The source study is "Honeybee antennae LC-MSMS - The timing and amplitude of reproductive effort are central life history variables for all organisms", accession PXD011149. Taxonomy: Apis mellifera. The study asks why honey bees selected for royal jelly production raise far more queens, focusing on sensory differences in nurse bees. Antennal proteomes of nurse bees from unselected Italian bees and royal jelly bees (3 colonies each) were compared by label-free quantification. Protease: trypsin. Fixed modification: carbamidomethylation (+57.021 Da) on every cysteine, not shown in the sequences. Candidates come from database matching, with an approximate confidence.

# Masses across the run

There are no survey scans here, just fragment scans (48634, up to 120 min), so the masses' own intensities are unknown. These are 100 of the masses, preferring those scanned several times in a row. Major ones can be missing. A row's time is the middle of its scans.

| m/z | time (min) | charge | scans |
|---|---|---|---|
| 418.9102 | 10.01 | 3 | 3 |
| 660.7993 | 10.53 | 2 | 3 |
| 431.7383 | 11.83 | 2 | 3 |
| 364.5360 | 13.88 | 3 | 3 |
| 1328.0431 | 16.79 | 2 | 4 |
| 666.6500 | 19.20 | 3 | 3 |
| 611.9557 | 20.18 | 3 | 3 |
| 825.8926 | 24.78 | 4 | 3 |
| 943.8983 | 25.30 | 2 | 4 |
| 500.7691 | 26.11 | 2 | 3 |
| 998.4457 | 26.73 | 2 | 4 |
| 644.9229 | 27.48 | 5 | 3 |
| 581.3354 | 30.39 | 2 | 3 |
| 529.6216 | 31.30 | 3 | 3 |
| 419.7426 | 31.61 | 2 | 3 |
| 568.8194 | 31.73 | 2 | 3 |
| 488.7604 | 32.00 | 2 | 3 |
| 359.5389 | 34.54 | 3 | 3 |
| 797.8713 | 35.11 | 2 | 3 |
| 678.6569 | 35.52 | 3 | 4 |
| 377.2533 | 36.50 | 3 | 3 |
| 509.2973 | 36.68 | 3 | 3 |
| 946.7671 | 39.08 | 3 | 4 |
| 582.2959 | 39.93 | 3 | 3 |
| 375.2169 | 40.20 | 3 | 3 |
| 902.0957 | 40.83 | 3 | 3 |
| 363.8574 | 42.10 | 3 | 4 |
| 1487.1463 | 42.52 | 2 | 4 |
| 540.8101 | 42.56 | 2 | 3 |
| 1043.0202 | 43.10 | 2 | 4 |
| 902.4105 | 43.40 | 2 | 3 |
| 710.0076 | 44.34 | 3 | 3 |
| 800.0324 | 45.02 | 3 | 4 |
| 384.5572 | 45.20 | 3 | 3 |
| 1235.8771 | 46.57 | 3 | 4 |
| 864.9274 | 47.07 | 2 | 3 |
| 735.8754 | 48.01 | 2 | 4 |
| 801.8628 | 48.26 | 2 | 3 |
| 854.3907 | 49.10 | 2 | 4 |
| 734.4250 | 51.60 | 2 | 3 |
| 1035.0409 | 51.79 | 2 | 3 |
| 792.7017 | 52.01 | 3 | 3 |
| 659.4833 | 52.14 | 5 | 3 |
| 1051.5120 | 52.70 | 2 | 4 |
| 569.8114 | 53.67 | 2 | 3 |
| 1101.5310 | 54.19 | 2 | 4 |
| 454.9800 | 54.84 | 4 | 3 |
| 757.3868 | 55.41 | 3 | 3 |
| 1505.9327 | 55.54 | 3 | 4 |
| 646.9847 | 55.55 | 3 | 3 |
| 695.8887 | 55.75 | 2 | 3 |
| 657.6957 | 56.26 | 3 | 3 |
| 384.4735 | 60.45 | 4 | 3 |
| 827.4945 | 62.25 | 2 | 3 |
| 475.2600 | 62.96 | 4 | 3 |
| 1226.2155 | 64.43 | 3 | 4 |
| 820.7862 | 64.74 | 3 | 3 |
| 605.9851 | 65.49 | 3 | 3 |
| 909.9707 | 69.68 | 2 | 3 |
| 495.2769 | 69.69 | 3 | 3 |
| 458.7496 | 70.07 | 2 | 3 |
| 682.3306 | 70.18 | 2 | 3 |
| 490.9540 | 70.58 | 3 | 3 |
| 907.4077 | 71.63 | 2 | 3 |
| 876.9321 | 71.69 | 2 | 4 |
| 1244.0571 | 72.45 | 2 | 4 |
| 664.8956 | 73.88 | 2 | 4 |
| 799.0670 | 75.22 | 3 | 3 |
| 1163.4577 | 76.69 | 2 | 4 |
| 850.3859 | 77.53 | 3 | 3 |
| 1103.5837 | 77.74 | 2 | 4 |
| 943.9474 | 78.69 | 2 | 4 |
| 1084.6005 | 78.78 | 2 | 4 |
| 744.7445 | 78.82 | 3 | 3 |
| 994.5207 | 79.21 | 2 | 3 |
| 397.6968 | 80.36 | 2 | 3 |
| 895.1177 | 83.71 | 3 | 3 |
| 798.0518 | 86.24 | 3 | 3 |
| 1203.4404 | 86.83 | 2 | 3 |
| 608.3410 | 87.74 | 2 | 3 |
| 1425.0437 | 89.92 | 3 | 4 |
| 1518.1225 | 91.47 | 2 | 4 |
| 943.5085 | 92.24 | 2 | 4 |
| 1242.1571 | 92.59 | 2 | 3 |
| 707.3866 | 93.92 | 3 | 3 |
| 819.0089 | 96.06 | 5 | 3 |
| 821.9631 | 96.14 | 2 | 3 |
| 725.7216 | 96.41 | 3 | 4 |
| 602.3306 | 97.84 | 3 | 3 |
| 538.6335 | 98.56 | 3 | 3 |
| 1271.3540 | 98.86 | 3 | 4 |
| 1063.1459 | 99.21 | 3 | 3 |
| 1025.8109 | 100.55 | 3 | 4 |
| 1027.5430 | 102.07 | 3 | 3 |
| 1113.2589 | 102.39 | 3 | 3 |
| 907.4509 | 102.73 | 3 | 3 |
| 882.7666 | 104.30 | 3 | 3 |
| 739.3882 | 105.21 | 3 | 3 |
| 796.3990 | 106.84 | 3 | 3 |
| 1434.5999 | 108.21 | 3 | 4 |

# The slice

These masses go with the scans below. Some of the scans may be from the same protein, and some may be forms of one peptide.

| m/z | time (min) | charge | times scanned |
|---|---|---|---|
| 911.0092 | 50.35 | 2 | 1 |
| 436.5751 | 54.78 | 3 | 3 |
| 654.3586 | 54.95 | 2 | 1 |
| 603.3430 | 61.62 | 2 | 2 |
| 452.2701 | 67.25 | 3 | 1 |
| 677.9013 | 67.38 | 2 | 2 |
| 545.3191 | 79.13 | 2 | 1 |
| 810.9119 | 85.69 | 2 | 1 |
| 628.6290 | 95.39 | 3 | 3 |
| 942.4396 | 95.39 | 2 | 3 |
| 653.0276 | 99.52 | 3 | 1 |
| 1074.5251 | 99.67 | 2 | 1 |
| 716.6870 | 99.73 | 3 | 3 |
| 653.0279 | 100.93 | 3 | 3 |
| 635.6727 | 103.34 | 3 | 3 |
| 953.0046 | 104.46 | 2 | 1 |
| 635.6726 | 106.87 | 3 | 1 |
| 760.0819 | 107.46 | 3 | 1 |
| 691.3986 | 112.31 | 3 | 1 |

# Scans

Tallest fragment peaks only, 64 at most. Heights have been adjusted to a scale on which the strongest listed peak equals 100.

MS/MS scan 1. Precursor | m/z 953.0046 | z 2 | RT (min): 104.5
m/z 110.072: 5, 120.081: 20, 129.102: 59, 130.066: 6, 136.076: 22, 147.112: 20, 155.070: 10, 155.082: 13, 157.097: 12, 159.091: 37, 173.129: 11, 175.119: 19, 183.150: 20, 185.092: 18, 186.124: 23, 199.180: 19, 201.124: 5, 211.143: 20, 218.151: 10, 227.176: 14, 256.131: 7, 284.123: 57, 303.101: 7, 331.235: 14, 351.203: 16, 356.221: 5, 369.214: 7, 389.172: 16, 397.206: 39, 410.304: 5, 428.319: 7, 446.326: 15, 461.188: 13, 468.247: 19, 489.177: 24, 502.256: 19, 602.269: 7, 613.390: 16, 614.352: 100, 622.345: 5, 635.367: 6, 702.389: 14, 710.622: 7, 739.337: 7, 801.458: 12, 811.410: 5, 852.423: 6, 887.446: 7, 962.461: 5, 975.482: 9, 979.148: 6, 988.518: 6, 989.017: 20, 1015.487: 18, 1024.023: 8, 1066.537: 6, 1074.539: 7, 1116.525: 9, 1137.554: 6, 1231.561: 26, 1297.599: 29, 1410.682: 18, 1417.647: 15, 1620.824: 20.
Peak identities: a2 = 129.102, y1 = 147.112, b2 = 157.097, y9 = 1066.537, y10 = 1137.554, y11 = 1297.599, y12 = 1410.682, y14 = 1620.824
Suggested sequence: VGKPIICATQMLESMVK, probability 90%

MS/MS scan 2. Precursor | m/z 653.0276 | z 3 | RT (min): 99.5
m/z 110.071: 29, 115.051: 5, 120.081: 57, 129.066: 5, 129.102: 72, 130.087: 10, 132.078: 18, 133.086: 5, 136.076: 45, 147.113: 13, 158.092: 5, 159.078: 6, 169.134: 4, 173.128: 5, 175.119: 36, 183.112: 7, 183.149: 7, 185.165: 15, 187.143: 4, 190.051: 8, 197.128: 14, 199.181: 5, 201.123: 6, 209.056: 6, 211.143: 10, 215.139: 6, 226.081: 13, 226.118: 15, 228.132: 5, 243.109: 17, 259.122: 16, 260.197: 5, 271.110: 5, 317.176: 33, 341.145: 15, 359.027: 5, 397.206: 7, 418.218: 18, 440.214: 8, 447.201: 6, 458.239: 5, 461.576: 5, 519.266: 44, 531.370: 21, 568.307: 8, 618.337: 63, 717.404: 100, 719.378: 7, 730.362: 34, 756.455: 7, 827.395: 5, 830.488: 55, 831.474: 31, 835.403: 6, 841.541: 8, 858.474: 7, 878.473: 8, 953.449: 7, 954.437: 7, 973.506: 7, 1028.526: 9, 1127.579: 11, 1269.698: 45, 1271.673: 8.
Peak identities: immonium F = 120.081, y1-NH3 = 158.092, internal TG = 159.078, internal VT-CO = 173.128, y1 = 175.119, internal VT-H2O = 183.112, internal VT = 201.123, b2-NH3 = 226.081, b2 = 243.109, internal PGDA = 341.145, y3 = 418.218, internal PGDAV = 440.214, b4 = 447.201, y4 = 519.266, y5 = 618.337, y6 = 717.404, y7 = 830.488, b10 = 1028.526, b11 = 1127.579, y12 = 1269.698
Suggested sequence: NQGFIKPGDAVIVVTGWR, probability 99%

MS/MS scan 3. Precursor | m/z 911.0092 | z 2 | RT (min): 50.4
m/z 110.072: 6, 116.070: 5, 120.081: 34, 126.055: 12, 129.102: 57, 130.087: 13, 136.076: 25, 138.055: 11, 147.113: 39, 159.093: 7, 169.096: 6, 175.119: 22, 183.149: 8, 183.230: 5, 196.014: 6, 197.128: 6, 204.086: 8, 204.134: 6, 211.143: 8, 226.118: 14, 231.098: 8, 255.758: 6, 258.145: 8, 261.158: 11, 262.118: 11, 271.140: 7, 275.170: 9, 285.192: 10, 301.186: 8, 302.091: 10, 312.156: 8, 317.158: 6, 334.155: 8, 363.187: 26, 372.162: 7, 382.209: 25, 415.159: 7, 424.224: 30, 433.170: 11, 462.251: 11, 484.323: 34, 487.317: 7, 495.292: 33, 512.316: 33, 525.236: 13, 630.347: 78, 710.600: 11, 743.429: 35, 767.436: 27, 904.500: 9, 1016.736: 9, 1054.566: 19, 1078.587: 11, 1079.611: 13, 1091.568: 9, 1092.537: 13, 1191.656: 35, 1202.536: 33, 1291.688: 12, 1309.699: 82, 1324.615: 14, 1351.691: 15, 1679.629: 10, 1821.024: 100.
Peak identities: y1-H2O = 129.102, y1-NH3 = 130.087, y1 = 147.113, b2-NH3 = 169.096, internal LP-CO = 183.149, internal PV = 197.128, internal LP = 211.143, y2-H2O = 258.145, internal GVN = 271.140, b3 = 285.192, internal PVD = 312.156, y3 = 363.187, b4-NH3 = 382.209, y4 = 462.251, a5 = 484.323, b5-NH3 = 495.292, b5 = 512.316, y6 = 630.347, y7 = 743.429, b8 = 767.436, y10 = 1054.566, b11 = 1078.587, b12 = 1191.656, y13-H2O = 1291.688, y13 = 1309.699
Suggested sequence: KGVNLPGTPVDLPAVSEK, probability 90%

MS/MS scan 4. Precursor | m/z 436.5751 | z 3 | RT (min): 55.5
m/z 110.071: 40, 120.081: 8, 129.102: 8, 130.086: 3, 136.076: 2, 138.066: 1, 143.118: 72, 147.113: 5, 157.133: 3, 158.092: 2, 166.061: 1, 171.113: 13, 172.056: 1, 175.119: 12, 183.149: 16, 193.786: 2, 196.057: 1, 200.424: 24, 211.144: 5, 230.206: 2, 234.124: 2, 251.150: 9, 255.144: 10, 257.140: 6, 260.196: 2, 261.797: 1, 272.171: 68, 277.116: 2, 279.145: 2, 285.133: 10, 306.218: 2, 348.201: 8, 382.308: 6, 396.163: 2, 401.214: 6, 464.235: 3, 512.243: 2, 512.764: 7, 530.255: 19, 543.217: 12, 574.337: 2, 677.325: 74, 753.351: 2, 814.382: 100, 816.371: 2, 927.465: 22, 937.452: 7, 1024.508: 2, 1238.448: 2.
Peak identities: immonium H = 110.071, immonium F = 120.081, a2 = 143.118, y1-NH3 = 158.092, b2 = 171.113, y1 = 175.119, internal LP-CO = 183.149, internal LP = 211.144, internal LH = 251.150, y2-NH3 = 255.144, internal HF-CO = 257.140, y2 = 272.171, internal FE = 277.116, internal HF = 285.133, internal PLH = 348.201, y3 = 401.214, y7(2+) = 464.235, y4-H2O = 512.243, y8(2+) = 512.764, y4 = 530.255, internal HFEE = 543.217, y5 = 677.325, internal PLHFEE = 753.351, y6 = 814.382, y7 = 927.465, y8 = 1024.508
Suggested sequence: GILPLHFEEPR, probability 99%

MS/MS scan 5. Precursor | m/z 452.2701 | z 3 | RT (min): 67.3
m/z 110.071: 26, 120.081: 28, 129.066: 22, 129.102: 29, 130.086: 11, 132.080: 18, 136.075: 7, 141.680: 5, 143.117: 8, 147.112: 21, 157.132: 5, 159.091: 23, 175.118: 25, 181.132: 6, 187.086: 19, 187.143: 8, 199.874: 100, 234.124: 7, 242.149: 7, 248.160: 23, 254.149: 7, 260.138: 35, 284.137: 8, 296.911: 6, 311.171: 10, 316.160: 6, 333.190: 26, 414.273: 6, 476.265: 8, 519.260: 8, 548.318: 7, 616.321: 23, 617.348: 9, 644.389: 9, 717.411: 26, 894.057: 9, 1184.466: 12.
Peak identities: b2 = 129.066, y1-H2O = 129.102, y1-NH3 = 130.086, y1 = 147.112, b3 = 242.149, y2 = 248.160, internal PVG = 254.149, b4-H2O = 311.171, y4 = 476.265, y11-H2O(2+) = 548.318, y7 = 717.411
Suggested sequence: AGLSIPVGIALDTK, probability 90%

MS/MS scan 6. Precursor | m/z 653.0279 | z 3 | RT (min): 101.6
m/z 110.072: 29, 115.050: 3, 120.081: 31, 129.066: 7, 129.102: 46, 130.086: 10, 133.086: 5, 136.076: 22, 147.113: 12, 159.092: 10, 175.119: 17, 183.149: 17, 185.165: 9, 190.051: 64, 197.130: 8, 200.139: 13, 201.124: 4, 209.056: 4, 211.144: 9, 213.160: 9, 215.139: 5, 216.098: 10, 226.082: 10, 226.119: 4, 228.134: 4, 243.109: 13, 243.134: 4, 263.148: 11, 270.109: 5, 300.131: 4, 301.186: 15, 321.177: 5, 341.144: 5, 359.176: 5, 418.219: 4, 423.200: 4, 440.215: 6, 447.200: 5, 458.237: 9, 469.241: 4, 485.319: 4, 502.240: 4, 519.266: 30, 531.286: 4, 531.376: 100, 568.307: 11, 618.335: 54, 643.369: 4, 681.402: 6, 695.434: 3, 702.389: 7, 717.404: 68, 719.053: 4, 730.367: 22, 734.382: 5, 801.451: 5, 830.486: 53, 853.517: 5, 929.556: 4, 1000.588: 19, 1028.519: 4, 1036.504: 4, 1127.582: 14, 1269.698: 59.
The same precursor as scan 2, but 2 min later. Recurring here: that scan's b11, y1, y3, y4, y5, y6, y7 and y12.
Peak identities: immonium F = 120.081, immonium W = 159.092, y1 = 175.119, internal VI-CO = 185.165, internal VT = 201.124, internal VI = 213.160, b2-NH3 = 226.082, b2 = 243.109, internal PGD = 270.109, b3 = 300.131, internal PGDA = 341.144, y3 = 418.219, internal PGDAV = 440.215, b4 = 447.200, y4-NH3 = 502.240, y4 = 519.266, y5 = 618.335, y6 = 717.404, y7 = 830.486, y8 = 929.556, y9 = 1000.588, b10 = 1028.519, b11 = 1127.582, y12 = 1269.698
Suggested sequence: NQGFIKPGDAVIVVTGWR, probability 99%

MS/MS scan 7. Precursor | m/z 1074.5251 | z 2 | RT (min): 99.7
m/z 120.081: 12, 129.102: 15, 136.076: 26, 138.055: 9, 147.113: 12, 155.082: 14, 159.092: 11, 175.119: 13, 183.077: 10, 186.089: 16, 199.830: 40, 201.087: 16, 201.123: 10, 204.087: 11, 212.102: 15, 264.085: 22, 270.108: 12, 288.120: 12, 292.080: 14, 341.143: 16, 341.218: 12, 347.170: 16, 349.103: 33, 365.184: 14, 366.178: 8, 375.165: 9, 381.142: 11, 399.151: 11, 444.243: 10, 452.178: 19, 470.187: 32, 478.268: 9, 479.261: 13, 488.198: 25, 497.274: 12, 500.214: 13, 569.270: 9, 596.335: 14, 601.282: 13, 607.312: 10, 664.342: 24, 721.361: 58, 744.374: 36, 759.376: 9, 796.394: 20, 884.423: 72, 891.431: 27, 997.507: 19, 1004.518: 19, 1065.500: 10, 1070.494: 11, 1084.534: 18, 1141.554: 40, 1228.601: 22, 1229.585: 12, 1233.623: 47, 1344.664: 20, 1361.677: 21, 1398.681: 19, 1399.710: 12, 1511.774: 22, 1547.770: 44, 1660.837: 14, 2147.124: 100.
Peak identities: immonium F = 120.081, y1-H2O = 129.102, y1 = 147.113, immonium W = 159.092, b2-H2O = 183.077, b2 = 201.087, internal AES-H2O = 270.108, internal AES = 288.120, y3-H2O = 347.170, y3 = 365.184, b4-H2O = 399.151, b5-H2O = 470.187, y4 = 478.268, b5 = 488.198, b6 = 601.282, y5 = 607.312, y6 = 744.374, y7 = 891.431, y8 = 1004.518, precursor-H2O(2+) = 1065.500, y10 = 1233.623, y11-NH3 = 1344.664, y11 = 1361.677, y12 = 1547.770, y13 = 1660.837
Suggested sequence: EAESAIWQTQLFHELSMK, probability 95%

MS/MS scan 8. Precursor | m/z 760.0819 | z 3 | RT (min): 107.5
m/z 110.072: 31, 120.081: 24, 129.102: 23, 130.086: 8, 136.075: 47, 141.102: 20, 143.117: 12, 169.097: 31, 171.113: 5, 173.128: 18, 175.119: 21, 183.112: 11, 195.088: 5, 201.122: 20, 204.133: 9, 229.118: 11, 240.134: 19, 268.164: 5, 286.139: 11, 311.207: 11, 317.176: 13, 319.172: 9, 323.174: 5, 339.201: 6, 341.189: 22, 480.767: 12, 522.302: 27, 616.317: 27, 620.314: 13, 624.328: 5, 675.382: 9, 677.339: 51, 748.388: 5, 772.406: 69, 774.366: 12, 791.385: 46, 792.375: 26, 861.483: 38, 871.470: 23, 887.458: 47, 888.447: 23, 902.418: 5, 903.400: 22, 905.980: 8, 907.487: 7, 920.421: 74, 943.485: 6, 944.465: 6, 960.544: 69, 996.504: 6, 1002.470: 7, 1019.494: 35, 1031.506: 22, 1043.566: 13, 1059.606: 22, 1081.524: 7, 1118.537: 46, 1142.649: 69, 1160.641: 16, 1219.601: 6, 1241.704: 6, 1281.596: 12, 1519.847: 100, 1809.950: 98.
Peak identities: immonium H = 110.072, internal LG-CO = 143.117, internal LG = 171.113, a2 = 173.128, y1 = 175.119, b2-H2O = 183.112, b2 = 201.122, internal VE = 229.118, y3 = 319.172, b5 = 522.302, y6 = 620.314, y7 = 677.339, b7 = 748.388, y8-NH3 = 774.366, y8 = 791.385, b8 = 861.483, y9-H2O = 902.418, y9-NH3 = 903.400, y9 = 920.421, b9 = 960.544, y10-NH3 = 1002.470, y10 = 1019.494, b21-H2O(2+) = 1043.566, b10 = 1059.606, b11-H2O = 1142.649, y12 = 1219.601, b12-H2O = 1241.704
Suggested sequence: VTAIHPELVVTVVENGGMLGSR, probability 99%
Probable second peptide in the scan: APAVGIDLGTTYSCVGVFQHGK, 3+, precursor 759.72. Ions: b2 = 169.097, y2 = 204.133, b3 = 240.134, b4 = 339.201, y3 = 341.189, y5 = 616.317, y7 = 772.406, y8 = 871.470, y9 = 1031.506, y10 = 1118.537, y11 = 1281.596

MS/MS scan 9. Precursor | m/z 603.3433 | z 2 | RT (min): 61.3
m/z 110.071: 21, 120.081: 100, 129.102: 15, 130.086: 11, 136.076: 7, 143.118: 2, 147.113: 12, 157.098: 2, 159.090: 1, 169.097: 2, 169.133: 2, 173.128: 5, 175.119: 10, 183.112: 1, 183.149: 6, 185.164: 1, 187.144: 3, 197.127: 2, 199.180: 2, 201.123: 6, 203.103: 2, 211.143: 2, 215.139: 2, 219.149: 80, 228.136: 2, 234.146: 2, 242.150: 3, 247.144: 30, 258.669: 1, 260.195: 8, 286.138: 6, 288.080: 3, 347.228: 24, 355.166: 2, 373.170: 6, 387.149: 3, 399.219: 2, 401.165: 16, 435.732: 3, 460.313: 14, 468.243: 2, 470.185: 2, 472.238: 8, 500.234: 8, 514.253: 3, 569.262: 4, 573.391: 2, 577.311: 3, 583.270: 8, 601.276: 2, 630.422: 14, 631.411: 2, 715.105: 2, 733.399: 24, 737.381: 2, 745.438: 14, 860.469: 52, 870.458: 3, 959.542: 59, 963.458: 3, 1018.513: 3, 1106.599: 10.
Peak identities: immonium F = 120.081, y1-H2O = 129.102, y1-NH3 = 130.086, y1 = 147.113, internal IS-CO = 173.128, internal IS-H2O = 183.112, internal IS = 201.123, a2 = 219.149, b2 = 247.144, y2 = 260.195, internal DGL = 286.138, internal DDG = 288.080, y3 = 347.228, internal VDDG = 387.149, internal DDGL = 401.165, y4 = 460.313, y5 = 573.391, y6 = 630.422, y7 = 745.438, y8 = 860.469, y9 = 959.542, y10 = 1106.599
Suggested sequence: VFVDDGLISLK, probability 99%

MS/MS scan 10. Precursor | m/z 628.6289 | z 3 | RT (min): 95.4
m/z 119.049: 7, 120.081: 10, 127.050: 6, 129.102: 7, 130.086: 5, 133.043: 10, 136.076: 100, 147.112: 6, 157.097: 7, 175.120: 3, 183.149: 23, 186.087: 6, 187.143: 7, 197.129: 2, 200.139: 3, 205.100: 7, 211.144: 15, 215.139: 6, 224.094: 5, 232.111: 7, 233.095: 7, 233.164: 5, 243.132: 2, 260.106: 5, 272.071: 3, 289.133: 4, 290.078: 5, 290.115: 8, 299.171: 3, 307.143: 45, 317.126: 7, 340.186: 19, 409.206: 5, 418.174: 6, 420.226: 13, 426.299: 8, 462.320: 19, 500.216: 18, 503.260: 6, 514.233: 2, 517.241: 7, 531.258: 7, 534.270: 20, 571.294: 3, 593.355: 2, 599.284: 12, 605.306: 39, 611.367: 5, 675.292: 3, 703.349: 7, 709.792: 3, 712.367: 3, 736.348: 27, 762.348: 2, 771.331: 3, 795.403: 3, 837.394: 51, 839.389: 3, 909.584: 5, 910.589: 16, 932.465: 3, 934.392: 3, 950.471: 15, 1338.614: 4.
Peak identities: y1-H2O = 129.102, y1-NH3 = 130.086, immonium C(cam) = 133.043, immonium Y = 136.076, y1 = 147.112, internal PL-CO = 183.149, internal AN = 186.087, internal LT-CO = 187.143, internal LT-H2O = 197.129, internal TM-CO = 205.100, internal PL = 211.144, internal LT = 215.139, internal CV-CO = 232.111, internal TM = 233.095, internal LE = 243.132, internal CV = 260.106, internal EC-H2O = 272.071, y2-H2O = 289.133, internal EC = 290.078, y2-NH3 = 290.115, internal ANI = 299.171, y2 = 307.143, internal MAN = 317.126, internal PLE = 340.186, internal TMAN = 418.174, y3 = 420.226, internal PLEC = 500.216, y4-NH3 = 517.241, y4 = 534.270, internal PLECV = 599.284, y5 = 605.306, b6 = 675.292, internal PLECVL = 712.367, y6 = 736.348, y7 = 837.394, y8-H2O = 932.465, b8 = 934.392, y8 = 950.471, y11 = 1338.614
Suggested sequence: GDYPLECVLTMANICK, probability 99%

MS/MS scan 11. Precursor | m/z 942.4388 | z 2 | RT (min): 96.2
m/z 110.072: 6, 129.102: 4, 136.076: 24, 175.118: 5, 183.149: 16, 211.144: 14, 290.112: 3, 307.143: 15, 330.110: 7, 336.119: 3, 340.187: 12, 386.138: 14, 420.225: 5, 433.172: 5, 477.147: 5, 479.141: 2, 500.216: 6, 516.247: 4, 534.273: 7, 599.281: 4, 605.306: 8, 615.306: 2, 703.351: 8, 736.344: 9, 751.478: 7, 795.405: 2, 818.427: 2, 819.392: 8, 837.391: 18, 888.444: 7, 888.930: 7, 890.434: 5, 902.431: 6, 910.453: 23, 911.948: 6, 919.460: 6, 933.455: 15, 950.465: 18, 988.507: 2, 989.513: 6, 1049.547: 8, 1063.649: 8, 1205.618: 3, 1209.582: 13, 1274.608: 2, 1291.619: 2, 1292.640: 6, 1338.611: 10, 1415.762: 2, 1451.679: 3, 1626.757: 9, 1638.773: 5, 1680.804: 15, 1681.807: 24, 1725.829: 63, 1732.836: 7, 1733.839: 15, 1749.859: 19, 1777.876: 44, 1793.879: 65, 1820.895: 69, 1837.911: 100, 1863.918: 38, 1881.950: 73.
Same neutral mass as scan 10, in a different charge state. The peaks in common include that scan's y2, y3, y4, y5, y6, y7, y8 and y11.
Peak identities: y1-H2O = 129.102, immonium Y = 136.076, y2-NH3 = 290.112, y2 = 307.143, b3 = 336.119, y3 = 420.225, b4 = 433.172, y4 = 534.273, y5 = 605.306, y6 = 736.344, y7-H2O = 819.392, y7 = 837.391, y8-NH3 = 933.455, y8 = 950.465, y9 = 1049.547, y10 = 1209.582, y11 = 1338.611, y12 = 1451.679
Suggested sequence: GDYPLECVLTMANICK, probability 99%

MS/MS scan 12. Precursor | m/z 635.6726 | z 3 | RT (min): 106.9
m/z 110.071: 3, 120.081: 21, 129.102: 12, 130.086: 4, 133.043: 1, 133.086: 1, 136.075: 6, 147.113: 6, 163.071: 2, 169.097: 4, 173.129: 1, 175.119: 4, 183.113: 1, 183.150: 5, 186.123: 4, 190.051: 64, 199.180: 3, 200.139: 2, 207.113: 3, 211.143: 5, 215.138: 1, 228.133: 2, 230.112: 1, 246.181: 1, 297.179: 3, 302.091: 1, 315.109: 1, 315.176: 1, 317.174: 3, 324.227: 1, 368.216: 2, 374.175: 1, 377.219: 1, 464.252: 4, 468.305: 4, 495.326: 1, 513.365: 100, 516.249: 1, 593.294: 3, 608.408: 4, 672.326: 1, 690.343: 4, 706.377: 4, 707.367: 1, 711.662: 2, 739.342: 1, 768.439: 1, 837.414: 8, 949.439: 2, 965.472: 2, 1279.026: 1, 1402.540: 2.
Peak identities: a2 = 129.102, y1-NH3 = 130.086, immonium C(cam) = 133.043, y1 = 147.113, b4-NH3(2+) = 183.113, y2 = 246.181, y3 = 377.219, y4 = 464.252, b5 = 495.326, y5 = 593.294, b6 = 608.408, y6 = 706.377, b7 = 768.439, y7 = 837.414, y8 = 965.472
Suggested sequence: VGKPIICATQMLESMVK, probability 99%

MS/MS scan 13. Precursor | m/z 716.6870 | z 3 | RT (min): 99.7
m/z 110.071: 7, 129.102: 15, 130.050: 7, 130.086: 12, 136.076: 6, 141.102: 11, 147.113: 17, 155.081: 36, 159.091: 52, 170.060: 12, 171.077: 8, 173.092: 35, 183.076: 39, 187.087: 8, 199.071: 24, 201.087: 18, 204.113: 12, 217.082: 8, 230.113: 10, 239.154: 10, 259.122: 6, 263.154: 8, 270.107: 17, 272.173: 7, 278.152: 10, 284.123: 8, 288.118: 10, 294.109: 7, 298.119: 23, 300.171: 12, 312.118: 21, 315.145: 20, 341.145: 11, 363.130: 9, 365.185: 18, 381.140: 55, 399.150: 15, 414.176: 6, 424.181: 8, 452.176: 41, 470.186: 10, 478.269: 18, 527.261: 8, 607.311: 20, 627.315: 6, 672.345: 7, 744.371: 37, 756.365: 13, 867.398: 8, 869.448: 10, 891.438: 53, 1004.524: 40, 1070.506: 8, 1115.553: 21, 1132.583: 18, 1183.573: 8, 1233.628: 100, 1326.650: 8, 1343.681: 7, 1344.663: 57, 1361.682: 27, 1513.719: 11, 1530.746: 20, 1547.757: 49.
The same neutral mass as scan 7, in a different charge state and at about the same time. The peaks in common include scan 7's y4, y5, y6, y7, y8, y10, y11 and y12.
Peak identities: immonium H = 110.071, y1-H2O = 129.102, y1-NH3 = 130.086, y1 = 147.113, immonium W = 159.091, a2 = 173.092, b2-H2O = 183.076, internal ES-H2O = 199.071, b2 = 201.087, internal ES = 217.082, internal QT = 230.113, internal AES-H2O = 270.107, internal IW-CO = 272.173, y2 = 278.152, internal AES = 288.118, internal IW = 300.171, b3-H2O = 312.118, internal WQ = 315.145, y3 = 365.185, b4-H2O = 399.150, internal FHE = 414.176, b5-H2O = 470.186, y4 = 478.269, internal LFHE = 527.261, y5 = 607.311, y11-H2O(2+) = 672.345, y6 = 744.371, y7 = 891.438, y8 = 1004.524, y9-NH3 = 1115.553, y9 = 1132.583, y10 = 1233.628, y11-H2O = 1343.681, y11-NH3 = 1344.663, y11 = 1361.682, y12-NH3 = 1530.746, y12 = 1547.757
Suggested sequence: EAESAIWQTQLFHELSMK, probability 99%

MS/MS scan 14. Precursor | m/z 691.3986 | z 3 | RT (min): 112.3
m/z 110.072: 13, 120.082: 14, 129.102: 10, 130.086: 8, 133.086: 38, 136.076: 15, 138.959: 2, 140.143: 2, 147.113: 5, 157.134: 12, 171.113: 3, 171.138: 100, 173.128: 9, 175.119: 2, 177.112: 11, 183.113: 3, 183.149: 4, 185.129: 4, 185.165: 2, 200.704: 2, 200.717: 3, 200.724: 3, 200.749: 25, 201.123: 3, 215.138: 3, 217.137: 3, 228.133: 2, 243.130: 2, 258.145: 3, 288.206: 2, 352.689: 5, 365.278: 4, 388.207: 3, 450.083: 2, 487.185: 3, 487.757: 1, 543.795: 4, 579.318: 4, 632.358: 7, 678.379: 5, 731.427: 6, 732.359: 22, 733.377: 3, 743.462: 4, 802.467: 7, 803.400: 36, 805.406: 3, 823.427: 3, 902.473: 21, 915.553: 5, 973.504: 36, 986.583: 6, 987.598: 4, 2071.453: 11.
Peak identities: immonium H = 110.072, y1-H2O = 129.102, y1-NH3 = 130.086, y1 = 147.113, a2 = 157.134, b2 = 185.129, y5-H2O(2+) = 258.145, b11(2+) = 543.795, b12(2+) = 579.318, y6 = 632.358, b7 = 678.379, y7 = 731.427, y8 = 802.467, y9 = 915.553, y10 = 986.583
Suggested sequence: AIPPIDATHAVAIAVVEASVK, probability 90%

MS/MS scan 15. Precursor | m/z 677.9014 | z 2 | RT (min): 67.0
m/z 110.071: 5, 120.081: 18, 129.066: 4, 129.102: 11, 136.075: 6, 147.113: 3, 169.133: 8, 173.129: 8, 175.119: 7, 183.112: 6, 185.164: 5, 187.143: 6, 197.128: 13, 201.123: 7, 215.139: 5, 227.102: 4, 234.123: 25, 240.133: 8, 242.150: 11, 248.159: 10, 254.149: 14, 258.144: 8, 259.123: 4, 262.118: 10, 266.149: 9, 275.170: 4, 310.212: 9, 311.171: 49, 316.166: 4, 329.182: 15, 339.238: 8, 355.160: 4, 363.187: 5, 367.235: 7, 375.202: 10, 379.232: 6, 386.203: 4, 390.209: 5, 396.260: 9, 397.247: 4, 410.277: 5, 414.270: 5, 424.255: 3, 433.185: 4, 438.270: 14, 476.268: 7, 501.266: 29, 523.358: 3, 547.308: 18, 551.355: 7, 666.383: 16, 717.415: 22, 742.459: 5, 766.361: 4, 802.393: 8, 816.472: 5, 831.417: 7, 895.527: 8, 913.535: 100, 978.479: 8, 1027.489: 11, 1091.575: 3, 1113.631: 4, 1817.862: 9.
The same neutral mass as scan 5, in a different charge state and at about the same time. The peaks in common include that scan's b2, b3, y1, y2, y4 and y7.
Peak identities: b2 = 129.066, y1-H2O = 129.102, y1 = 147.113, internal GLS-H2O = 240.133, b3 = 242.150, y2 = 248.159, internal PVG = 254.149, internal GLS = 258.144, internal IPV = 310.212, b4-H2O = 311.171, b4 = 329.182, y3 = 363.187, internal IPVG = 367.235, b5-H2O = 424.255, internal PVGIA = 438.270, y4 = 476.268, y5 = 547.308, internal PVGIAL = 551.355, y7 = 717.415, y8 = 816.472, y9-H2O = 895.527, y9 = 913.535
Suggested sequence: AGLSIPVGIALDTK, probability 99%

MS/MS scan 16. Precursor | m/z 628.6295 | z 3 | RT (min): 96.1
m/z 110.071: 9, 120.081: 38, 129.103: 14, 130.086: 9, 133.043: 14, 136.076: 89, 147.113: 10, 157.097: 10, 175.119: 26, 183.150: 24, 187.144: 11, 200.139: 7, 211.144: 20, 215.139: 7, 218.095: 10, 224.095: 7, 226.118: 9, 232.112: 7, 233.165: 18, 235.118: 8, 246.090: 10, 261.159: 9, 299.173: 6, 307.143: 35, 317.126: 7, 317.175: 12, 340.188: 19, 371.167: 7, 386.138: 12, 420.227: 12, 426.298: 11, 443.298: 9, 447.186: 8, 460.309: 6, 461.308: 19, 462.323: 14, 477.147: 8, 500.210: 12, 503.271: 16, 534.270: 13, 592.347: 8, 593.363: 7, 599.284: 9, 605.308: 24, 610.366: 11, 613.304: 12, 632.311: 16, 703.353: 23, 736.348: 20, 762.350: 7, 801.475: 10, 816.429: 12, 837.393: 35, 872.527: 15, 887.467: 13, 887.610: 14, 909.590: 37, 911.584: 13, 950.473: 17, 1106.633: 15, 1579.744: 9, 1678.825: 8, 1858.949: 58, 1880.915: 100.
The same precursor as scan 10. The peaks in common include scan 10's y1, y2, y3, y4, y5, y6, y7 and y8.
Peak identities: y1-H2O = 129.103, y1-NH3 = 130.086, immonium C(cam) = 133.043, immonium Y = 136.076, y1 = 147.113, internal ANI = 299.173, y2 = 307.143, internal MAN = 317.126, internal PLE = 340.188, y3 = 420.227, y4 = 534.270, internal PLECV = 599.284, y5 = 605.308, y6 = 736.348, y7 = 837.393, y8 = 950.473
Suggested sequence: GDYPLECVLTMANICK, probability 99%

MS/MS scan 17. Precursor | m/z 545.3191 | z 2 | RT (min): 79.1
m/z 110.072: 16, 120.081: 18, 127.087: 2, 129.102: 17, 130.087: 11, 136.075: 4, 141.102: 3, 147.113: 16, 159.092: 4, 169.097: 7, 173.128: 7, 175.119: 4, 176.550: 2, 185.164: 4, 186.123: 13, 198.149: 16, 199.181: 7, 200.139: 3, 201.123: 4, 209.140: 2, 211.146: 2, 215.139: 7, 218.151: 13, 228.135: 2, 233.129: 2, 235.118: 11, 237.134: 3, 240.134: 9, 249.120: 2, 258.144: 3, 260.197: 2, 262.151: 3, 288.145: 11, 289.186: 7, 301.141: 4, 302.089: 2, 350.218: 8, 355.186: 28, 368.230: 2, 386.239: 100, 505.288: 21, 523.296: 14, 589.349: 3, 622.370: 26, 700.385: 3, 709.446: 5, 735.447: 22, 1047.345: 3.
Peak identities: immonium F = 120.081, y1-H2O = 129.102, y1-NH3 = 130.087, y1 = 147.113, a2 = 173.128, y2-H2O = 200.139, b2 = 201.123, y2 = 218.151, b3-H2O = 240.134, b3 = 258.144, y7(2+) = 368.230, y7 = 735.447
Suggested sequence: SLGPVAIFSAK, probability 65%; none of these, probability 35%

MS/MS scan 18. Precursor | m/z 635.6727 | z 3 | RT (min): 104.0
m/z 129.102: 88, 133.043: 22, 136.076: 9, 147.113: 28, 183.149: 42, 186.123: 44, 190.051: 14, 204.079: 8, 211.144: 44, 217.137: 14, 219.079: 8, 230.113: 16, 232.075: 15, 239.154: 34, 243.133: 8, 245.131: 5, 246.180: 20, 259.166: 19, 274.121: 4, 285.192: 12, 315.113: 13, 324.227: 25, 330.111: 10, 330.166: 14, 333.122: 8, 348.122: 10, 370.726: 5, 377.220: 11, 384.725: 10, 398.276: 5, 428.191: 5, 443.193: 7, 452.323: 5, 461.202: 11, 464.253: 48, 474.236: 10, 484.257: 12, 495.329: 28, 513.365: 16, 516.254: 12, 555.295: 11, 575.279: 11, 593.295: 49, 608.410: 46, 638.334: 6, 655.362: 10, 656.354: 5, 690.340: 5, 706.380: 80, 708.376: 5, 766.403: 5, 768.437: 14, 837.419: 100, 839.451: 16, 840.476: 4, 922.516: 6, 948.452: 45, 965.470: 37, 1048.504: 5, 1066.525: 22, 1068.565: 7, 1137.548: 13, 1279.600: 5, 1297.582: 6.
The same precursor as scan 12, but 3 min earlier. The peaks in common include that scan's y1, y2, y3, y4, y5, y6, y7 and y8.
Peak identities: a2 = 129.102, immonium C(cam) = 133.043, y1 = 147.113, internal PI-CO = 183.149, internal GK = 186.123, internal CA-CO = 204.079, internal PI = 211.144, internal ML-CO = 217.137, internal SM = 219.079, internal TQ = 230.113, internal CA = 232.075, internal LE = 243.133, internal ML = 245.131, y2 = 246.180, internal IC = 274.121, b3 = 285.192, internal CAT-H2O = 315.113, internal PII = 324.227, internal ESM-H2O = 330.111, internal LES = 330.166, internal CAT = 333.122, internal ESM = 348.122, y3 = 377.220, b7(2+) = 384.725, internal KPII = 452.323, internal MLES = 461.202, y4 = 464.253, y8-H2O(2+) = 474.236, internal PIIC = 484.257, b5 = 495.329, internal PIICA = 555.295, y5-H2O = 575.279, y5 = 593.295, b6 = 608.410, y6 = 706.380, b7 = 768.437, y7 = 837.419, b9-H2O = 922.516, y8-NH3 = 948.452, y8 = 965.470, y9-H2O = 1048.504, y9 = 1066.525, y10 = 1137.548, y11-H2O = 1279.600, y11 = 1297.582
Suggested sequence: VGKPIICATQMLESMVK, probability 99%

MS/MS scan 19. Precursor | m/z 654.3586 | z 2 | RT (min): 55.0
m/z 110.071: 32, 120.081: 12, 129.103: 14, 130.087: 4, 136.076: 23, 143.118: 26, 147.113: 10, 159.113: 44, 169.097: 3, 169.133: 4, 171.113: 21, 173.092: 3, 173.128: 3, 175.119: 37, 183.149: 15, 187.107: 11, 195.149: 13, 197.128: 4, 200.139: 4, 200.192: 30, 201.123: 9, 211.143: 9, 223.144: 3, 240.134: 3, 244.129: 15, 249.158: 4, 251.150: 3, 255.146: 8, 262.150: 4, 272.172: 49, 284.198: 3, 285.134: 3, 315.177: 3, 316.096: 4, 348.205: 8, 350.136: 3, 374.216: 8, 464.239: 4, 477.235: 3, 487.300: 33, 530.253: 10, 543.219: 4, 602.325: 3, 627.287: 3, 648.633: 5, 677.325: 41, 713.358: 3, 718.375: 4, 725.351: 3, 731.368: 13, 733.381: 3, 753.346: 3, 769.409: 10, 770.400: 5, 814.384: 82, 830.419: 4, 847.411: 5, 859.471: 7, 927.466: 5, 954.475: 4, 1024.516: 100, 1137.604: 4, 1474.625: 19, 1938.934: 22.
The same neutral mass as scan 4, in a different charge state. The peaks in common include scan 4's y1, y2, y4, y5, y6, y7, y7(2+) and y8.
Peak identities: immonium H = 110.071, immonium F = 120.081, a2 = 143.118, b2 = 171.113, y1 = 175.119, internal LP-CO = 183.149, internal LP = 211.143, internal LH = 251.150, y2-NH3 = 255.146, y2 = 272.172, b3 = 284.198, internal HF = 285.134, internal PLH = 348.205, y7(2+) = 464.239, y4 = 530.253, internal HFEE = 543.219, y5 = 677.325, y6 = 814.384, y7 = 927.466, y8 = 1024.516, y9 = 1137.604
Suggested sequence: GILPLHFEEPR, probability 99%

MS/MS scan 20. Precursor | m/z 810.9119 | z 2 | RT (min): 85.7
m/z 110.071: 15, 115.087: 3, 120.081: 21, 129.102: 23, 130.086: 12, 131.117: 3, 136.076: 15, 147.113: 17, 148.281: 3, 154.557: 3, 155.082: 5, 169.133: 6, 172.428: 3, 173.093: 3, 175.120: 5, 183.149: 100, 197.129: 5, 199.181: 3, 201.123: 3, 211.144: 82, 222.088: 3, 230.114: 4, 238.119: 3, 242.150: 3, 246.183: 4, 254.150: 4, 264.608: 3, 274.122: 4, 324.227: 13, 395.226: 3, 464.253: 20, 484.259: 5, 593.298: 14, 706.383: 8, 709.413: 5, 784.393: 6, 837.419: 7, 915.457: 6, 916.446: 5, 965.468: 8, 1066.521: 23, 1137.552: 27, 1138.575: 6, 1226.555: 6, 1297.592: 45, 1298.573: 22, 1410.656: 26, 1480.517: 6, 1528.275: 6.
Relative to scan 1, this peptide measures about 284.19 Da lighter. The peaks in common include scan 1's y1, y9, y10, y11 and y12.
Peak identities: y1-H2O = 129.102, y1-NH3 = 130.086, y1 = 147.113, internal AT-H2O = 155.082, internal AT = 173.093, a2 = 183.149, b2 = 211.144, internal TQ = 230.114, y2 = 246.183, internal IC = 274.122, b3 = 324.227, y4 = 464.253, b4 = 484.259, y5 = 593.298, y6 = 706.383, b7 = 784.393, y7 = 837.419, b8 = 915.457, y8 = 965.468, y9 = 1066.521, y10 = 1137.552, y11 = 1297.592, y12 = 1410.656
Suggested sequence: PIICATQMLESMVK, probability 99%

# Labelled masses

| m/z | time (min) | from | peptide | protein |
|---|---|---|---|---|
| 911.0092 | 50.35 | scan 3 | KGVNLPGTPVDLPAVSEK | Pyruvate kinase (A0A7M7LRZ9) |
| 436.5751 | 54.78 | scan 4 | GILPLHFEEPR | Pyruvate kinase (A0A7M7LRZ9) |
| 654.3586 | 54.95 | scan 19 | GILPLHFEEPR | Pyruvate kinase (A0A7M7LRZ9) |
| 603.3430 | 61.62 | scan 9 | VFVDDGLISLK | Pyruvate kinase (A0A7M7LRZ9) |
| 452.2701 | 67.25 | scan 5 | AGLSIPVGIALDTK | Pyruvate kinase (A0A7M7LRZ9) |
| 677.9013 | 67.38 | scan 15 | AGLSIPVGIALDTK | Pyruvate kinase (A0A7M7LRZ9) |
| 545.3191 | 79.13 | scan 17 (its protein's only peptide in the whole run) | SLGPVAIFSAK (uncertain) | Rhophilin-2 (A0A7M7MW63), if the peptide is right (rests on one peptide) |
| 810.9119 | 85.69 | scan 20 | PIICATQMLESMVK | Pyruvate kinase (A0A7M7LRZ9) |
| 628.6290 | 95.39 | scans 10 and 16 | GDYPLECVLTMANICK | Pyruvate kinase (A0A7M7LRZ9) |
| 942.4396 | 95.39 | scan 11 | GDYPLECVLTMANICK | Pyruvate kinase (A0A7M7LRZ9) |
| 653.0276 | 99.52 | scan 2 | NQGFIKPGDAVIVVTGWR | Pyruvate kinase (A0A7M7LRZ9) |
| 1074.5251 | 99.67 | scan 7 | EAESAIWQTQLFHELSMK | Pyruvate kinase (A0A7M7LRZ9) |
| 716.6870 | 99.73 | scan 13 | EAESAIWQTQLFHELSMK | Pyruvate kinase (A0A7M7LRZ9) |
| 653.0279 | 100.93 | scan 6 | NQGFIKPGDAVIVVTGWR | Pyruvate kinase (A0A7M7LRZ9) |
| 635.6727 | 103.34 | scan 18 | VGKPIICATQMLESMVK | Pyruvate kinase (A0A7M7LRZ9) |
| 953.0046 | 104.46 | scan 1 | VGKPIICATQMLESMVK | Pyruvate kinase (A0A7M7LRZ9) |
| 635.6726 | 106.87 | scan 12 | VGKPIICATQMLESMVK | Pyruvate kinase (A0A7M7LRZ9) |
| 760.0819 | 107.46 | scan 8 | VTAIHPELVVTVVENGGMLGSR | Pyruvate kinase (A0A7M7LRZ9) |
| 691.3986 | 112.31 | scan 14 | AIPPIDATHAVAIAVVEASVK | Pyruvate kinase (A0A7M7LRZ9) |

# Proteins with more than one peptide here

- Scans 1, 2, 3, 4, 5, 6, 7, 8, 9, 10, 11, 12, 13, 14, 15, 16, 18, 19 and 20: 11 peptides of Pyruvate kinase (LOC552007, A0A7M7LRZ9). These scans cover residues 145-158, 217-267, 363-379, 411-465, 511-521 and 542-559 of its 574 residues.